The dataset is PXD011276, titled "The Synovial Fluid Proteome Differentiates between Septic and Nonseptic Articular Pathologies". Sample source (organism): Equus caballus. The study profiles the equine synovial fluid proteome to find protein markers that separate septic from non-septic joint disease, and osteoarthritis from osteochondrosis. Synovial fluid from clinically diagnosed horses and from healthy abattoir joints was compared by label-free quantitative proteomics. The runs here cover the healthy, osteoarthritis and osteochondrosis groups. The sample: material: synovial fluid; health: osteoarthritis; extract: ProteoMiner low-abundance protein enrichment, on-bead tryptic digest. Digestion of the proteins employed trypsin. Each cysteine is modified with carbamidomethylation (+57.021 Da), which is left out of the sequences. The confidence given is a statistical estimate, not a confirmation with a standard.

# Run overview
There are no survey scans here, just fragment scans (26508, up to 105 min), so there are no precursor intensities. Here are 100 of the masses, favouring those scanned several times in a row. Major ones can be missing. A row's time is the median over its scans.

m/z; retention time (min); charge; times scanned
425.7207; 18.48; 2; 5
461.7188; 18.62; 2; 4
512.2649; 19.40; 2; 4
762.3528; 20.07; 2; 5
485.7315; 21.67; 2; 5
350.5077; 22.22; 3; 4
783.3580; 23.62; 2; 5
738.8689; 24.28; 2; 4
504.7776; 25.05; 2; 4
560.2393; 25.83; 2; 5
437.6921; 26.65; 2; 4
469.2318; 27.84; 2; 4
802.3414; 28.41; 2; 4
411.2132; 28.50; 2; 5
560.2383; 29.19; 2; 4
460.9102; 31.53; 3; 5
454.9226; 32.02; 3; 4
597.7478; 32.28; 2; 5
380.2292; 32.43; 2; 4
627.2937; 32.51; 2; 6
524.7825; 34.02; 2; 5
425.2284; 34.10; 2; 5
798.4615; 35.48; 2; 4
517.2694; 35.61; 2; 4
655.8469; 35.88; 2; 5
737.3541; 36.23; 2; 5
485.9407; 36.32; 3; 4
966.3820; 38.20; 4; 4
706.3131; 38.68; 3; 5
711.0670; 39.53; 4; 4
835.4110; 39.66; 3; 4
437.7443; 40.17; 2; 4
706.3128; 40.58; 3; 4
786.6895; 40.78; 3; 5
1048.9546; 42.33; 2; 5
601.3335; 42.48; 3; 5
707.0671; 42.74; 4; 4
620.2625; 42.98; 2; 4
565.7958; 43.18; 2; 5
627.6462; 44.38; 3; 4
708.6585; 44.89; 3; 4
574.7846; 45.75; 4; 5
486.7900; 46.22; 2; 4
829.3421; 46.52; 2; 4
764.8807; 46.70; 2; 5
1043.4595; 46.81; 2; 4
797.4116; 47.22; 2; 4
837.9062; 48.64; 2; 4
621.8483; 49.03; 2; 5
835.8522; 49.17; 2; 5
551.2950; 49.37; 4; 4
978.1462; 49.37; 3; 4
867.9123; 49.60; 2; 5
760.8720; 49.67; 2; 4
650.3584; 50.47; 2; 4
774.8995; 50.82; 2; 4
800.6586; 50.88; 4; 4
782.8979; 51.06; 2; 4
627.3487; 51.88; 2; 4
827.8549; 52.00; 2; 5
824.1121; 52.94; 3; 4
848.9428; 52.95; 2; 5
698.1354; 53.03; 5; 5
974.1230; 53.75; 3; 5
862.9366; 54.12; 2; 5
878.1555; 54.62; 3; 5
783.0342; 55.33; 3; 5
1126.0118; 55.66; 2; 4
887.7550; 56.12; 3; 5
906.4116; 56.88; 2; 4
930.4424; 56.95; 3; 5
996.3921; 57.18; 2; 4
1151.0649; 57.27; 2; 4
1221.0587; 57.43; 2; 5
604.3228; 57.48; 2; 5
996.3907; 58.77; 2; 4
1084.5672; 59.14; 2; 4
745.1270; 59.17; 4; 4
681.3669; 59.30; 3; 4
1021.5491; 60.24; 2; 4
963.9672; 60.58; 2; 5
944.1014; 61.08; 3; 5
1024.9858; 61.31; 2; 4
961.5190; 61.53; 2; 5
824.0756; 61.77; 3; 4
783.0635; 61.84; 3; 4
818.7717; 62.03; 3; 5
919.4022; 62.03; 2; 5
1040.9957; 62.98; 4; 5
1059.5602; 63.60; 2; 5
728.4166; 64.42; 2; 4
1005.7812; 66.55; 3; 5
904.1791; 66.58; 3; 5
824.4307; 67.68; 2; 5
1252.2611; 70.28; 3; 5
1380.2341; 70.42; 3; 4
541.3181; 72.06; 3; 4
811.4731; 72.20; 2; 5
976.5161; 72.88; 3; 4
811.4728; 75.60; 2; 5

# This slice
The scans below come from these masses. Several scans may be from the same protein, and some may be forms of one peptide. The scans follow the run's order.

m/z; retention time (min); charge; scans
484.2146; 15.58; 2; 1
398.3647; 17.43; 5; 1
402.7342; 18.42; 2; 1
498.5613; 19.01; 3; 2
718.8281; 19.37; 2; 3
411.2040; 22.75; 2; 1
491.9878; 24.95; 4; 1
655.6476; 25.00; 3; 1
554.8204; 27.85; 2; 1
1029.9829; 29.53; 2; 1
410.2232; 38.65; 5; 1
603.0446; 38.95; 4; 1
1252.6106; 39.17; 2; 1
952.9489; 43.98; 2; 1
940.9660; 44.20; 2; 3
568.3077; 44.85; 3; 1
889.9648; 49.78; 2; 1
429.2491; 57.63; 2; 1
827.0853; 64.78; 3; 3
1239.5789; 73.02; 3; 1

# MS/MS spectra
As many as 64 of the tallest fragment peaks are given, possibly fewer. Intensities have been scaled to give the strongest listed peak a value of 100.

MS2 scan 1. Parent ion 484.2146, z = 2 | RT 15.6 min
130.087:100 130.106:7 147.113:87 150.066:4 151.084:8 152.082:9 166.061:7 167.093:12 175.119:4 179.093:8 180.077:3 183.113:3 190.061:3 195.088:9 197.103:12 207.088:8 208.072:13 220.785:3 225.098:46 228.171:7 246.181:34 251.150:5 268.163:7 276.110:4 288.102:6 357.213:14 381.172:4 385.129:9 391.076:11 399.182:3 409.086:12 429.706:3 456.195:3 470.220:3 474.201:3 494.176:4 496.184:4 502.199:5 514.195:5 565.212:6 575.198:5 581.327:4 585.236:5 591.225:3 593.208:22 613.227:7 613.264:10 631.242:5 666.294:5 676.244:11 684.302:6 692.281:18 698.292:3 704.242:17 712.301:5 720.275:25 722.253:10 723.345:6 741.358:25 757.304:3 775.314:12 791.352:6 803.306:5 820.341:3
Plausible peptides:
1. SHCIAEVK, carrying an aluminium ion in place of three protons (+23.958 Da) at an undetermined site (0.90)
Protein: Albumin (ALB, P35747)
Peak labels:
- y1-NH3, 130.087
- y1, 147.113
- a2, 197.103
- b2-H2O, 207.088
- b2, 225.098
- y2-H2O, 228.171
- y2, 246.181
- y3-H2O, 381.172
- b3, 385.129
- y3, 399.182
- y4, 470.220
- b6-H2O, 704.242
- b6, 722.253
- b7-H2O, 803.306

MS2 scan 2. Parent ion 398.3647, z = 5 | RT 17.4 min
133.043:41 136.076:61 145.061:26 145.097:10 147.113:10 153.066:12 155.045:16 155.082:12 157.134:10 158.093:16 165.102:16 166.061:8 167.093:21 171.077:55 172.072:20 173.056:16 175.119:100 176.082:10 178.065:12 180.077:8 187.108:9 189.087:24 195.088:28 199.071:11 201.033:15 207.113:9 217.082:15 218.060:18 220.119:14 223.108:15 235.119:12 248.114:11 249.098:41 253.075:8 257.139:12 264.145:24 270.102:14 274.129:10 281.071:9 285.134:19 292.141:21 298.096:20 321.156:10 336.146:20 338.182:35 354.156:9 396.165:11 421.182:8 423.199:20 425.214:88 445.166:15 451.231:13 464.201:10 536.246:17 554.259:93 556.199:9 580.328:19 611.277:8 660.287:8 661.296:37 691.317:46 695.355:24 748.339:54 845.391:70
Plausible peptides:
1. TDGCQHFCHPGHESYR (0.99)
Protein: Vitamin K-dependent protein Z (PROZ, F6SR87)
Peak labels:
- C(cam) immonium, 133.043
- Y immonium, 136.076
- internal-DG-CO, 145.061
- internal-PG, 155.082
- y1-NH3, 158.093
- internal-GH-CO, 167.093
- internal-DG, 173.056
- y1, 175.119
- a2, 189.087
- internal-GH, 195.088
- b2-H2O, 199.071
- b2, 217.082
- internal-GC, 218.060
- internal-HP, 235.119
- internal-HF-CO, 257.139
- internal-CH-CO, 270.102
- internal-HF, 285.134
- internal-HPG, 292.141
- internal-CH, 298.096
- y2-NH3, 321.156
- y2, 338.182
- internal-PGHE, 421.182
- y7(2+), 423.199
- y3, 425.214
- internal-HFC, 445.166
- y4-H2O, 536.246
- y4, 554.259
- y5, 691.317
- y6, 748.339
- y7, 845.391

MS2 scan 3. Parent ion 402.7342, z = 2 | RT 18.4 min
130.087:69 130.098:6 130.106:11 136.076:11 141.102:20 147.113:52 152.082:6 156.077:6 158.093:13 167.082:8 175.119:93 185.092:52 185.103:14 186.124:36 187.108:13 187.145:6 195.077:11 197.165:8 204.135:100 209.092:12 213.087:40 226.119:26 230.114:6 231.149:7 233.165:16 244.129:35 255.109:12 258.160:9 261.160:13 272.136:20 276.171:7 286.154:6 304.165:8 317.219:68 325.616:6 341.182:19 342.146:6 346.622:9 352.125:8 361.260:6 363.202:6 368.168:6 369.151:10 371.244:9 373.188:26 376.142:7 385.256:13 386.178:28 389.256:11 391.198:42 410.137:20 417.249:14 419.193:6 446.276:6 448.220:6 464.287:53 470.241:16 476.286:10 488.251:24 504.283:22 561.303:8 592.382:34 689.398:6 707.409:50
Plausible peptides:
1. PDKFLGK (0.99)
Protein: Albumin (ALB, P35747)
Peak labels:
- y1-NH3, 130.087
- y1, 147.113
- a2, 185.092
- y2-H2O, 186.124
- y2-NH3, 187.108
- b2-H2O, 195.077
- y2, 204.135
- b2, 213.087
- internal-FL-CO, 233.165
- internal-DK, 244.129
- internal-FL, 261.160
- internal-KF, 276.171
- y3, 317.219
- b3, 341.182
- internal-KFL, 389.256
- internal-DKF, 391.198
- y4-H2O, 446.276
- y4, 464.287
- b4-H2O, 470.241
- b4, 488.251
- internal-DKFL, 504.283
- y5, 592.382
- y6-H2O, 689.398
- y6, 707.409

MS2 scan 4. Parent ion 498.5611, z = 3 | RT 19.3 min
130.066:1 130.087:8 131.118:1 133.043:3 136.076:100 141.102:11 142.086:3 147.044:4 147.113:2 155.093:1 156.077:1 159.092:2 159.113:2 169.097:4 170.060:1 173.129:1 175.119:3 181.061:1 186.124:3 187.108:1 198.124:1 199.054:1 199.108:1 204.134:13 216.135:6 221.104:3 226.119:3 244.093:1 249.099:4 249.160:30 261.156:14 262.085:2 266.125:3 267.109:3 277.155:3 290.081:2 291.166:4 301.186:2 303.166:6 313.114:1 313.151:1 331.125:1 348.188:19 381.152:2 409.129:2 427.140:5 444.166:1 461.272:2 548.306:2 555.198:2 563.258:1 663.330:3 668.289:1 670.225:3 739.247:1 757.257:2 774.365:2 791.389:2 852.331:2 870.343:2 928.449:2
Plausible peptides: unidentified

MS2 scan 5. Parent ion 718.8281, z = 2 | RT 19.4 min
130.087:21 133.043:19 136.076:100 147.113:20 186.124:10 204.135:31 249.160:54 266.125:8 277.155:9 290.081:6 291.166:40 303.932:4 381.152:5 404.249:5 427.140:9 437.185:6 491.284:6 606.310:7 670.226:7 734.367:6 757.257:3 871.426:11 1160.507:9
Plausible peptides:
1. YICEHQDSISGK (0.99)
Protein: Albumin (ALB, P35747)
Peak labels:
- y1-NH3, 130.087
- C(cam) immonium, 133.043
- Y immonium, 136.076
- y1, 147.113
- y2-H2O, 186.124
- y2, 204.135
- a2, 249.160
- internal-HQ, 266.125
- b2, 277.155
- internal-CE, 290.081
- y3, 291.166
- internal-HQD, 381.152
- y4, 404.249
- internal-CEH, 427.140
- b3, 437.185
- y5, 491.284
- y6, 606.310
- y7, 734.367
- y8, 871.426
- y10, 1160.507

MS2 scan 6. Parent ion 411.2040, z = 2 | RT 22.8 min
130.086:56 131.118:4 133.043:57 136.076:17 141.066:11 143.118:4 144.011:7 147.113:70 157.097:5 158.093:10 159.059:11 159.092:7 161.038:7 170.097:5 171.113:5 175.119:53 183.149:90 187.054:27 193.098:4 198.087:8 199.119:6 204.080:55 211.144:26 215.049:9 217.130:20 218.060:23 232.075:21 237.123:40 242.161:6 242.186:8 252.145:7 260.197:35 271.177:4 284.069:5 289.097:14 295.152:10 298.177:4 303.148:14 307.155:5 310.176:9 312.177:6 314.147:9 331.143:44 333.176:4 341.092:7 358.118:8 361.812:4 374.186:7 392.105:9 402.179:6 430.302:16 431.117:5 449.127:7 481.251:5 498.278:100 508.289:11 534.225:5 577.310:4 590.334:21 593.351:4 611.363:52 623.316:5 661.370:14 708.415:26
Plausible peptides:
1. CACGILK (0.99)
Protein: Vitamin K-dependent protein Z (PROZ, F6SR87)
Peak labels:
- y1-NH3, 130.086
- a1, 133.043
- y1, 147.113
- a2, 204.080
- b2, 232.075
- y2-H2O, 242.186
- y2, 260.197
- internal-ACG, 289.097
- internal-CGI, 331.143
- b3, 392.105
- internal-ACGI, 402.179
- y4, 430.302
- b4-H2O, 431.117
- b4, 449.127
- y5, 590.334
- y6, 661.370

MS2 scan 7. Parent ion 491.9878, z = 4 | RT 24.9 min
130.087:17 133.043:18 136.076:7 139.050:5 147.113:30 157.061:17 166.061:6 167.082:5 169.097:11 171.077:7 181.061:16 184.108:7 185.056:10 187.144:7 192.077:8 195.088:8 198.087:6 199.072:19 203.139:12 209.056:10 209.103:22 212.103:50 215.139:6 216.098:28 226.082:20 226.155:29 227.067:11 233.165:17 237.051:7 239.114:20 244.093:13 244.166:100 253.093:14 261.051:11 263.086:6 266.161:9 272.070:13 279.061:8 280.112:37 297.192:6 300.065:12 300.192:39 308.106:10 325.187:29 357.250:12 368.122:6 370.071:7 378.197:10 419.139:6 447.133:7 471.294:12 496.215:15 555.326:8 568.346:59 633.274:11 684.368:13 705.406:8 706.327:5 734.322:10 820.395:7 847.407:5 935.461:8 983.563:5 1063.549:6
Plausible peptides:
1. NECFLTHKDDHPNLPK (0.99)
Protein: Albumin (ALB, P35747)
Peak labels:
- y1-NH3, 130.087
- C(cam) immonium, 133.043
- y1, 147.113
- a2, 216.098
- b2-H2O, 226.082
- y2-H2O, 226.155
- b2-NH3, 227.067
- b2, 244.093
- y2, 244.166
- internal-PNL, 325.187
- y3, 357.250
- internal-DDH, 368.122
- y4, 471.294
- internal-HKDD, 496.215
- y5, 568.346
- y6, 705.406
- y8, 935.461
- y9, 1063.549

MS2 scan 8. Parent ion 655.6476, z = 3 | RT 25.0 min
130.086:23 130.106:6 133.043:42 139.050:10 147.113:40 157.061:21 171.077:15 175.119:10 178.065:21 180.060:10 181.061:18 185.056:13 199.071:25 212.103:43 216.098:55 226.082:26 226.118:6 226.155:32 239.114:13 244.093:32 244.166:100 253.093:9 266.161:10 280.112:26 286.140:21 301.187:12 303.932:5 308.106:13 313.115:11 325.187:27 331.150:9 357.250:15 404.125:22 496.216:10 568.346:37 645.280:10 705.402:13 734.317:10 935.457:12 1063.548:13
The same neutral mass as scan 7, at another charge and at about the same time. The peaks in common include scan 7's b2, y1, y2, y3, y5, y6, y8 and y9.
Plausible peptides:
1. NECFLTHKDDHPNLPK (0.99)
Protein: Albumin (ALB, P35747)
Peak labels:
- y1-NH3, 130.086
- C(cam) immonium, 133.043
- y1, 147.113
- internal-PN, 212.103
- a2, 216.098
- b2-H2O, 226.082
- y2-H2O, 226.155
- internal-TH, 239.114
- b2, 244.093
- y2, 244.166
- internal-DH, 253.093
- internal-HK, 266.161
- internal-CF-CO, 280.112
- internal-CF, 308.106
- internal-PNL, 325.187
- y3, 357.250
- b3, 404.125
- internal-HKDD, 496.216
- y5, 568.346
- y6, 705.402
- y8, 935.457
- y9, 1063.548

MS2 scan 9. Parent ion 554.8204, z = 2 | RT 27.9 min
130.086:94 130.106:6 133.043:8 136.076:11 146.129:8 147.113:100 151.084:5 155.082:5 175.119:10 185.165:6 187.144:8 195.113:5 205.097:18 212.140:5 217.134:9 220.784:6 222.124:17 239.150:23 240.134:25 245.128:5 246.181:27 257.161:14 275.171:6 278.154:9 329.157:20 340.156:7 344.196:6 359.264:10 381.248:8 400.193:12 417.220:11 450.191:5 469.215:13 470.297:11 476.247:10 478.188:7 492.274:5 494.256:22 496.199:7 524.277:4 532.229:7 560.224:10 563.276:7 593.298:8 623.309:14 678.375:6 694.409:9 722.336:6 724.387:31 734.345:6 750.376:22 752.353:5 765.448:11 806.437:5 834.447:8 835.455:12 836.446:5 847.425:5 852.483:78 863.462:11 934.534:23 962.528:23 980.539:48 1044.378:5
Plausible peptides:
1. KQSALAELVK with a sodium ion in place of a proton (+21.982 Da); the site is not settled (0.90)
Protein: Albumin (ALB, P35747)
Peak labels:
- y1-NH3, 130.086
- y1, 147.113
- b2-H2O, 239.150
- b2-NH3, 240.134
- y2, 246.181
- b2, 257.161
- b3, 344.196
- y3, 359.264
- y6, 694.409
- b7, 750.376
- y7, 765.448
- y8-NH3, 835.455
- y8, 852.483
- b8, 863.462
- a9, 934.534
- b9, 962.528
- y9, 980.539

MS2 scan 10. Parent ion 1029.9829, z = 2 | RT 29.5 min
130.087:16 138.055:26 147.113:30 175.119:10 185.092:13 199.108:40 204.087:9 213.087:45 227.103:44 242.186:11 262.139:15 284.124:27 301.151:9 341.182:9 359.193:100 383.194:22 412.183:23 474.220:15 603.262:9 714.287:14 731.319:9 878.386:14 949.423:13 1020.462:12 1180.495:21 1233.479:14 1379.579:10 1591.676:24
Plausible peptides:
1. LKPEPDAQCAAFQEDPDK (0.90)
Protein: Albumin (ALB, P35747)
Peak labels:
- y1-NH3, 130.087
- y1, 147.113
- internal-PD-CO, 185.092
- internal-PE-CO, 199.108
- internal-PD, 213.087
- internal-PE, 227.103
- b2, 242.186
- y2, 262.139
- internal-PDA, 284.124
- y3-H2O, 341.182
- y3, 359.193
- internal-PDAQ, 412.183
- y4, 474.220
- y5, 603.262
- y6-NH3, 714.287
- y6, 731.319
- y7, 878.386
- y8, 949.423
- y9, 1020.462
- y10, 1180.495
- y12, 1379.579
- y14, 1591.676

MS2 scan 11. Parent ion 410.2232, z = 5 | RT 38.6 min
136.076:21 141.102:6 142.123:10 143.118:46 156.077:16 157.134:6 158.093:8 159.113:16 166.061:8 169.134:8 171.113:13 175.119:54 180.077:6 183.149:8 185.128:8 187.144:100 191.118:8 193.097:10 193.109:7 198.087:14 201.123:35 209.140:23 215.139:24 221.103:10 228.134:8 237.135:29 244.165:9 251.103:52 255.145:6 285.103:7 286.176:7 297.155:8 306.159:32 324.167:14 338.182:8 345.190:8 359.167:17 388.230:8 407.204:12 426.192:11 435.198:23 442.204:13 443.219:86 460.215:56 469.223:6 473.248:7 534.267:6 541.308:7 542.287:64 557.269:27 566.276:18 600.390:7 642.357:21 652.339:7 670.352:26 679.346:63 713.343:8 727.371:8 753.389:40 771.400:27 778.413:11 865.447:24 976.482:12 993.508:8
Plausible peptides:
1. TSRDPLTIAVQSVHVHMR (0.99)
Protein: Vitamin K-dependent protein Z (PROZ, F6SR87)
Peak labels:
- internal-AV-CO, 143.118
- internal-IA-CO, 157.134
- y1-NH3, 158.093
- internal-AV, 171.113
- y1, 175.119
- internal-IA, 185.128
- internal-LT-CO, 187.144
- internal-VH-CO, 209.140
- internal-LT, 215.139
- internal-VQ, 228.134
- internal-VH, 237.135
- internal-TIA, 286.176
- y2, 306.159
- internal-SVH, 324.167
- b3, 345.190
- internal-SRD, 359.167
- y3-NH3, 426.192
- b4-H2O, 442.204
- y3, 443.219
- b4, 460.215
- y4, 542.287
- b5, 557.269
- a6, 642.357
- b6-H2O, 652.339
- b6, 670.352
- y5, 679.346
- b7-H2O, 753.389
- b7, 771.400
- y6, 778.413
- y7, 865.447
- y8-NH3, 976.482
- y8, 993.508

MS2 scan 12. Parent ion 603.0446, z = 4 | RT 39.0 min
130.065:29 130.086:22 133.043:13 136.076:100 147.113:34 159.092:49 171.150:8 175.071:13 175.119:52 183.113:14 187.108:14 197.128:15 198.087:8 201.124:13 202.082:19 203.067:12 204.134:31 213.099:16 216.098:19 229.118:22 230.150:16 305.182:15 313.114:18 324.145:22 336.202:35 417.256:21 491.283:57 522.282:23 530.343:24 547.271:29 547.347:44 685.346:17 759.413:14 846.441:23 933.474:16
Plausible peptides:
1. VVHWYFSQLDSNSSNDINKR (0.90)
Protein: SPARC related modular calcium binding 1 (SMOC1, A0A5F5PLF7)
Peak labels:
- Y immonium, 136.076
- W immonium, 159.092
- a2, 171.150
- internal-SS, 175.071
- y1, 175.119
- internal-SQ-H2O, 198.087
- internal-LD-CO, 201.124
- internal-SN, 202.082
- internal-DS, 203.067
- internal-SQ, 216.098
- internal-LD, 229.118
- internal-HW, 324.145
- b3, 336.202
- y3, 417.256
- b4, 522.282
- y4, 530.343
- b5, 685.346
- y6, 759.413
- y7, 846.441
- y8, 933.474

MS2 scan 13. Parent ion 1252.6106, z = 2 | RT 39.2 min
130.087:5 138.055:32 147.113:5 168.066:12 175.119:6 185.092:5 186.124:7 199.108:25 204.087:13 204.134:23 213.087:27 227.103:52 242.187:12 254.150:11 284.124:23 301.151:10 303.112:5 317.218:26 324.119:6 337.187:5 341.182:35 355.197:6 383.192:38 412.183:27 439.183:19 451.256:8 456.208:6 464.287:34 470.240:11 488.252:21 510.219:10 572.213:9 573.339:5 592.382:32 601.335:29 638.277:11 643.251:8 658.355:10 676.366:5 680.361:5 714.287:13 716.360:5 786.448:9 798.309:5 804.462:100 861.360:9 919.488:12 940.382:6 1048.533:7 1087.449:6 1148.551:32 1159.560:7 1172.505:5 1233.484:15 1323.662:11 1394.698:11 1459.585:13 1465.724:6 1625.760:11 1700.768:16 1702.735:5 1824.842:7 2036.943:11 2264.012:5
Relative to scan 10, this peptide measures about 445.26 Da heavier. Shared peaks include that scan's b2 and y1. Shifted by that mass: that scan's y3 to 804.462 (y7 here), y4 to 919.488 (y8 here), y5 to 1048.533 (y9 here), y7 to 1323.662 (y11 here), y8 to 1394.698 (y12 here).
Plausible peptides:
1. LKPEPDAQCAAFQEDPDKFLGK (0.99)
Protein: Albumin (ALB, P35747)
Peak labels:
- y1-NH3, 130.087
- y1, 147.113
- y2-H2O, 186.124
- y2, 204.134
- b2, 242.187
- internal-PDA, 284.124
- internal-CAA, 303.112
- y3, 317.218
- internal-KPE-H2O, 337.187
- internal-PDK, 341.182
- internal-KPE, 355.197
- internal-PDAQ, 412.183
- internal-PEPD, 439.183
- b4-NH3, 451.256
- internal-DPDK, 456.208
- y4, 464.287
- internal-PDKF, 488.252
- internal-PEPDA, 510.219
- internal-PDAQC, 572.213
- y5, 592.382
- internal-PDKFL, 601.335
- internal-PEPDAQ, 638.277
- internal-PDAQCA, 643.251
- internal-PDKFLG, 658.355
- b6, 680.361
- y7-H2O, 786.448
- y7, 804.462
- y8, 919.488
- y9, 1048.533
- y10-NH3, 1159.560
- y11, 1323.662
- y12, 1394.698
- y13, 1465.724
- y14, 1625.760
- b15, 1700.768
- y18, 2036.943

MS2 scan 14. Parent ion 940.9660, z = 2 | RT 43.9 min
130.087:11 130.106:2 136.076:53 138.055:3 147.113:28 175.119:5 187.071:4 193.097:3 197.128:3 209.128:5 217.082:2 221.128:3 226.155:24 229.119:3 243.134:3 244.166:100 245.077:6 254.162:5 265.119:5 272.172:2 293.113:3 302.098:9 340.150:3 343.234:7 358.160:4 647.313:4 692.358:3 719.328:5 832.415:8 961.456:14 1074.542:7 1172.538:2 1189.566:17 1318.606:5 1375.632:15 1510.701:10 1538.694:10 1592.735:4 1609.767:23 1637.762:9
Plausible peptides:
1. RPCFSALELDEGYVPK (0.99)
Protein: Albumin (ALB, P35747)
Peak labels:
- y1-NH3, 130.087
- Y immonium, 136.076
- y1, 147.113
- internal-EG, 187.071
- internal-VP, 197.128
- internal-DE-CO, 217.082
- y2-H2O, 226.155
- internal-LD, 229.119
- internal-LE, 243.134
- y2, 244.166
- internal-DE, 245.077
- b2, 254.162
- internal-DEG, 302.098
- internal-ELD-H2O, 340.150
- y3, 343.234
- internal-ELD, 358.160
- y6, 692.358
- b6, 719.328
- b7, 832.415
- b8, 961.456
- b9, 1074.542
- b10-NH3, 1172.538
- b10, 1189.566
- b11, 1318.606
- b12, 1375.632
- a13, 1510.701
- b13, 1538.694
- y14-H2O, 1609.767
- b14, 1637.762

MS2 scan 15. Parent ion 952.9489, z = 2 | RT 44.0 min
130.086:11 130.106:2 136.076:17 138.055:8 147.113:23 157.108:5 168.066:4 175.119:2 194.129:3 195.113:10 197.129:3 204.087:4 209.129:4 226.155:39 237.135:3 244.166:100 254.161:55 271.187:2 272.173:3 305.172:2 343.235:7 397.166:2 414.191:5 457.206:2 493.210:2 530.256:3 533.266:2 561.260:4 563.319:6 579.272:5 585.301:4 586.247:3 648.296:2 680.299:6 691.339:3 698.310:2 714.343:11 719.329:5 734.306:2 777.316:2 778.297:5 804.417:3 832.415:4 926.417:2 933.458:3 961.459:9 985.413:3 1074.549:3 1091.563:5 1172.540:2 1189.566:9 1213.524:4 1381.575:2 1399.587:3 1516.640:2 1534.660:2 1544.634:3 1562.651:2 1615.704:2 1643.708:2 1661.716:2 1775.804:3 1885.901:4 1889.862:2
Compared with scan 14, the neutral mass is about 23.97 Da heavier. The peaks in common include scan 14's b6, b7, b8, b9, b10, y1, y2 and y3. Shifted by that mass: scan 14's b12 to 1399.587, b13 to 1562.651, b14 to 1661.716.
Plausible peptides:
1. RPCFSALELDEGYVPK and an aluminium ion in place of three protons (+23.958 Da), position not fixed by the fragments (0.90)
Protein: Albumin (ALB, P35747)
Peak labels:
- y1-NH3, 130.086
- Y immonium, 136.076
- y1, 147.113
- internal-VP, 197.129
- y2-H2O, 226.155
- b2-NH3, 237.135
- y2, 244.166
- b2, 254.161
- y3, 343.235
- b3-NH3, 397.166
- b3, 414.191
- a4, 533.266
- b4, 561.260
- y5, 563.319
- b5, 648.296
- a6, 691.339
- y6-H2O, 698.310
- b6, 719.329
- a7, 804.417
- b7, 832.415
- y8-H2O, 926.417
- a8, 933.458
- b8, 961.459
- b9, 1074.549
- b10-NH3, 1172.540
- b10, 1189.566
- b12-H2O, 1381.575
- b12, 1399.587
- a13, 1534.660
- b13-H2O, 1544.634
- b13, 1562.651
- b14-H2O, 1643.708
- b14, 1661.716

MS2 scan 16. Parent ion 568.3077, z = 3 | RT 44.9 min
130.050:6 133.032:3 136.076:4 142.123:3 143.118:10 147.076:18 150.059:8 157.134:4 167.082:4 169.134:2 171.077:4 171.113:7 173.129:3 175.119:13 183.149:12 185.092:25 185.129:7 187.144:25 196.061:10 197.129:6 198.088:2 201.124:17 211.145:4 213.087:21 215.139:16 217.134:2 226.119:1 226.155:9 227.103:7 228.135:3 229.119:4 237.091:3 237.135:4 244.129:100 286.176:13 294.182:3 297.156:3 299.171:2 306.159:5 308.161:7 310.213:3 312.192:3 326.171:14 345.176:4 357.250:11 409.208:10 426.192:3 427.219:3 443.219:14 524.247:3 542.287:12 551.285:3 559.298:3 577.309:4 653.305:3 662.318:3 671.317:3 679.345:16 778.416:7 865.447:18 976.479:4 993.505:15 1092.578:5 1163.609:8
Against scan 11, the neutral mass is about 344.18 Da lighter. Recurring here: scan 11's y1, y2, y3, y4, y5, y6, y7 and y8. Moved by the same mass: that scan's b5 to 213.087 (b2 here), b6 to 326.171 (b3 here), b7 to 427.219 (b4 here).
Plausible peptides:
1. DPLTIAVQSVHVHMR (0.99)
Protein: Vitamin K-dependent protein Z (PROZ, F6SR87)
Peak labels:
- y1, 175.119
- a2, 185.092
- b2, 213.087
- internal-TIA, 286.176
- internal-PLT-H2O, 294.182
- internal-AVQ, 299.171
- y2, 306.159
- b3-H2O, 308.161
- internal-PLT, 312.192
- b3, 326.171
- b4-H2O, 409.208
- y3-NH3, 426.192
- b4, 427.219
- y3, 443.219
- y4, 542.287
- y5-NH3, 662.318
- y5, 679.345
- y6, 778.416
- y7, 865.447
- y8-NH3, 976.479
- y8, 993.505
- y9, 1092.578
- y10, 1163.609

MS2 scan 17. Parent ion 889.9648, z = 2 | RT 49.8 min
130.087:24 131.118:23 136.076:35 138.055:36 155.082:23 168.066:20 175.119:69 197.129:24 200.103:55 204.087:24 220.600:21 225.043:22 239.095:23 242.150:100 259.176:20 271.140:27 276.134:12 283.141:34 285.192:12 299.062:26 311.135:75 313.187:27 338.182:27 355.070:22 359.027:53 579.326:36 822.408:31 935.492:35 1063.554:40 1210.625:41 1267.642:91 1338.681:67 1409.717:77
Plausible peptides:
1. GALQAAGFQLNEQLYR (0.99)
Protein: a variant or close relative of Calpain small subunit 1 (CAPNS1, A0A3Q2KXP3)
Peak labels:
- Y immonium, 136.076
- y1, 175.119
- internal-QA, 200.103
- b3, 242.150
- internal-QAA, 271.140
- internal-FQ, 276.134
- internal-ALQ, 313.187
- y2, 338.182
- y4, 579.326
- y6, 822.408
- y7, 935.492
- y8, 1063.554
- y9, 1210.625
- y10, 1267.642
- y11, 1338.681
- y12, 1409.717

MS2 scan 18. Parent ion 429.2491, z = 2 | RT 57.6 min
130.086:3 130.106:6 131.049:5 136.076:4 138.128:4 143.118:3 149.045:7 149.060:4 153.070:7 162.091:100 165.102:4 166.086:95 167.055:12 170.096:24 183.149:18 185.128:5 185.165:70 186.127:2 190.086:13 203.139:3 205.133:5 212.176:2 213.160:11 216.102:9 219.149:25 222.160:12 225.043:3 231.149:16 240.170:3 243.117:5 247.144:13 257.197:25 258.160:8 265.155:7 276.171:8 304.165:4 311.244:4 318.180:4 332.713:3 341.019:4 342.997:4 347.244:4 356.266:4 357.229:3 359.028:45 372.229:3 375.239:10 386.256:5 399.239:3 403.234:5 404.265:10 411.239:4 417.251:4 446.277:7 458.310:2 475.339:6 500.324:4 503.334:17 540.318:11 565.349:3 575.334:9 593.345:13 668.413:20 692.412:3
Plausible peptides:
1. GLFKFVF (0.90)
Protein: Short chain dehydrogenase/reductase family 42E, member 1 (SDR42E1, F7B719)
Peak labels:
- a2, 143.118
- y1, 166.086
- y2-H2O, 247.144
- y2, 265.155
- b3, 318.180
- b4, 446.277
- y4, 540.318
- a5, 565.349
- b5-H2O, 575.334
- b5, 593.345
- b6, 692.412

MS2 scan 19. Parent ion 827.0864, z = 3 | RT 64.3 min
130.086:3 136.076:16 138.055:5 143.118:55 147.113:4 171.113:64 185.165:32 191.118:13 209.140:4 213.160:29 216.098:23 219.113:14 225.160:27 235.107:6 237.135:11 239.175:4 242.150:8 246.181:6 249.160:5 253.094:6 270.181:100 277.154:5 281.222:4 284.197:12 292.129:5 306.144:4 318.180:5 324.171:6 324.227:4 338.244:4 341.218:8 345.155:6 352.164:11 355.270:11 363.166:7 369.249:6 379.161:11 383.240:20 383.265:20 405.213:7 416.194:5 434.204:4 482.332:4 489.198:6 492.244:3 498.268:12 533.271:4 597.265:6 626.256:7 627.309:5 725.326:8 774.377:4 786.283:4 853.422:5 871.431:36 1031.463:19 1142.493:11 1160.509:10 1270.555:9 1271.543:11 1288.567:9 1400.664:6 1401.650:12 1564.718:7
Plausible peptides:
1. GLVLVAFSQYLQQ(deam)CPFEDHVK (0.95)
Protein: Albumin (ALB, P35747)
Peak labels:
- y1-NH3, 130.086
- Y immonium, 136.076
- a2, 143.118
- y1, 147.113
- b2, 171.113
- internal-LV-CO, 185.165
- internal-AF-CO, 191.118
- internal-HV-CO, 209.140
- internal-LV, 213.160
- internal-SQ, 216.098
- internal-AF, 219.113
- internal-FS, 235.107
- internal-HV, 237.135
- internal-LQ, 242.150
- y2, 246.181
- internal-YL-CO, 249.160
- internal-DH, 253.094
- b3, 270.181
- internal-YL, 277.154
- internal-LVA, 284.197
- internal-QY, 292.129
- internal-AFS, 306.144
- internal-VAF, 318.180
- internal-FSQ-H2O, 345.155
- internal-DHV, 352.164
- a4, 355.270
- internal-FSQ, 363.166
- internal-SQY, 379.161
- y3, 383.240
- b4, 383.265
- internal-QYL, 405.213
- internal-AFSQ, 434.204
- b5, 482.332
- internal-PFED, 489.198
- internal-SQYL, 492.244
- y4, 498.268
- internal-QYLQ, 533.271
- internal-PFEDH, 626.256
- y5, 627.309
- internal-PFEDHV, 725.326
- y6, 774.377
- y7-H2O, 853.422
- y7, 871.431
- y8, 1031.463
- y9-H2O, 1142.493
- y9, 1160.509
- y10-H2O, 1270.555
- y10-NH3, 1271.543
- y10, 1288.567
- y11, 1401.650
- y12, 1564.718

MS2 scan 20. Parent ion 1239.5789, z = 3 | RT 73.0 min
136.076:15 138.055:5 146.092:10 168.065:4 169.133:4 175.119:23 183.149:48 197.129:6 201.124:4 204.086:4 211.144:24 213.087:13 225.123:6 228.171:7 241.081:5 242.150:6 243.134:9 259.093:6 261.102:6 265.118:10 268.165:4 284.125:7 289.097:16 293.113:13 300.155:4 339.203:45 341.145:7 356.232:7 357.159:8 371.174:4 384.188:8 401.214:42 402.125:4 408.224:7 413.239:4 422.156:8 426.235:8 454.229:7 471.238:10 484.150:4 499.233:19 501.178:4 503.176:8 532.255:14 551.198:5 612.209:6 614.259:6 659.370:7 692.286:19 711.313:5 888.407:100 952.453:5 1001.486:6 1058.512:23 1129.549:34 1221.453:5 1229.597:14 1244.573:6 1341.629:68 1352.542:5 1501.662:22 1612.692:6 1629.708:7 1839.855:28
Plausible peptides:
1. YEEETGDNDVSLLELGLPIQCPDAGLPVCMPER (0.99)
Protein: Vitamin K-dependent protein Z (PROZ, F6SR87)
Peak labels:
- Y immonium, 136.076
- internal-PV-CO, 169.133
- y1, 175.119
- internal-LP-CO, 183.149
- internal-PV, 197.129
- internal-SL, 201.124
- internal-LP, 211.144
- internal-PD, 213.087
- internal-LE-H2O, 225.123
- internal-EE-H2O, 241.081
- internal-IQ, 242.150
- internal-LE, 243.134
- internal-EE, 259.093
- internal-QC-CO, 261.102
- a2, 265.118
- internal-GLP, 268.165
- internal-PDA, 284.125
- internal-QC, 289.097
- b2, 293.113
- internal-ELG, 300.155
- internal-PIQ, 339.203
- internal-PDAG, 341.145
- internal-PVC, 357.159
- y3-NH3, 384.188
- y3, 401.214
- internal-GDND, 402.125
- internal-LELG, 413.239
- b3, 422.156
- internal-PDAGL, 454.229
- internal-PIQC, 499.233
- internal-QCPD, 501.178
- y4, 532.255
- b4, 551.198
- y5, 692.286
- internal-PIQCPD, 711.313
- y7, 888.407
- y8, 1001.486
- y9, 1058.512
- y10, 1129.549
- b11-H2O, 1221.453
- y11, 1244.573
- y12, 1341.629
- b12, 1352.542
- y13, 1501.662
- y14-NH3, 1612.692
- y14, 1629.708
- y16, 1839.855

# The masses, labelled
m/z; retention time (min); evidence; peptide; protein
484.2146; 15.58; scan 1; SHCIAEVK with an aluminium ion in place of three protons (+23.958 Da); the site is not settled; ALB
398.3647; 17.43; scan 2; TDGCQHFCHPGHESYR; PROZ
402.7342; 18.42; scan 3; PDKFLGK; ALB
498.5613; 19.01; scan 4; unknown; -
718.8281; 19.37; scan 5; YICEHQDSISGK; ALB
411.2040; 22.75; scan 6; CACGILK; PROZ
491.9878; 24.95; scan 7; NECFLTHKDDHPNLPK; ALB
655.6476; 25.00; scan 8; NECFLTHKDDHPNLPK; ALB
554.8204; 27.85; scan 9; KQSALAELVK and a sodium ion in place of a proton (+21.982 Da), position not fixed by the fragments; ALB
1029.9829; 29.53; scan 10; LKPEPDAQCAAFQEDPDK; ALB
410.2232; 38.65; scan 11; TSRDPLTIAVQSVHVHMR; PROZ
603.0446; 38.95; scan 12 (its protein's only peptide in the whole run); VVHWYFSQLDSNSSNDINKR; SMOC1 (rests on one peptide)
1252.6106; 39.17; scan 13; LKPEPDAQCAAFQEDPDKFLGK; ALB
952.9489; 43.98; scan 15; RPCFSALELDEGYVPK + an aluminium ion in place of three protons (+23.958 Da) (site open); ALB
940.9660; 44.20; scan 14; RPCFSALELDEGYVPK; ALB
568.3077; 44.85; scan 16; DPLTIAVQSVHVHMR; PROZ
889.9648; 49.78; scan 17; GALQAAGFQLNEQLYR; a variant or close relative of CAPNS1
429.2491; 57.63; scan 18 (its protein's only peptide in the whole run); GLFKFVF; SDR42E1 (rests on one peptide)
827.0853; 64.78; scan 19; GLVLVAFSQYLQQ(deam)CPFEDHVK; ALB
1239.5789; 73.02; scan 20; YEEETGDNDVSLLELGLPIQCPDAGLPVCMPER; PROZ

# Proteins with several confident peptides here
- Scans 1, 3, 5, 7, 8, 9, 10, 13, 14, 15 and 19: 9 peptides of Albumin (ALB, P35747). These scans cover residues 45-65, 123-160, 286-297, 310-317, 508-523 and 548-557 of its 607 residues.
- Scans 2, 6, 11, 16 and 20: 5 peptides of Vitamin K-dependent protein Z (PROZ, F6SR87). These scans cover residues 133-148, 170-176 and 240-290 of its 415 residues.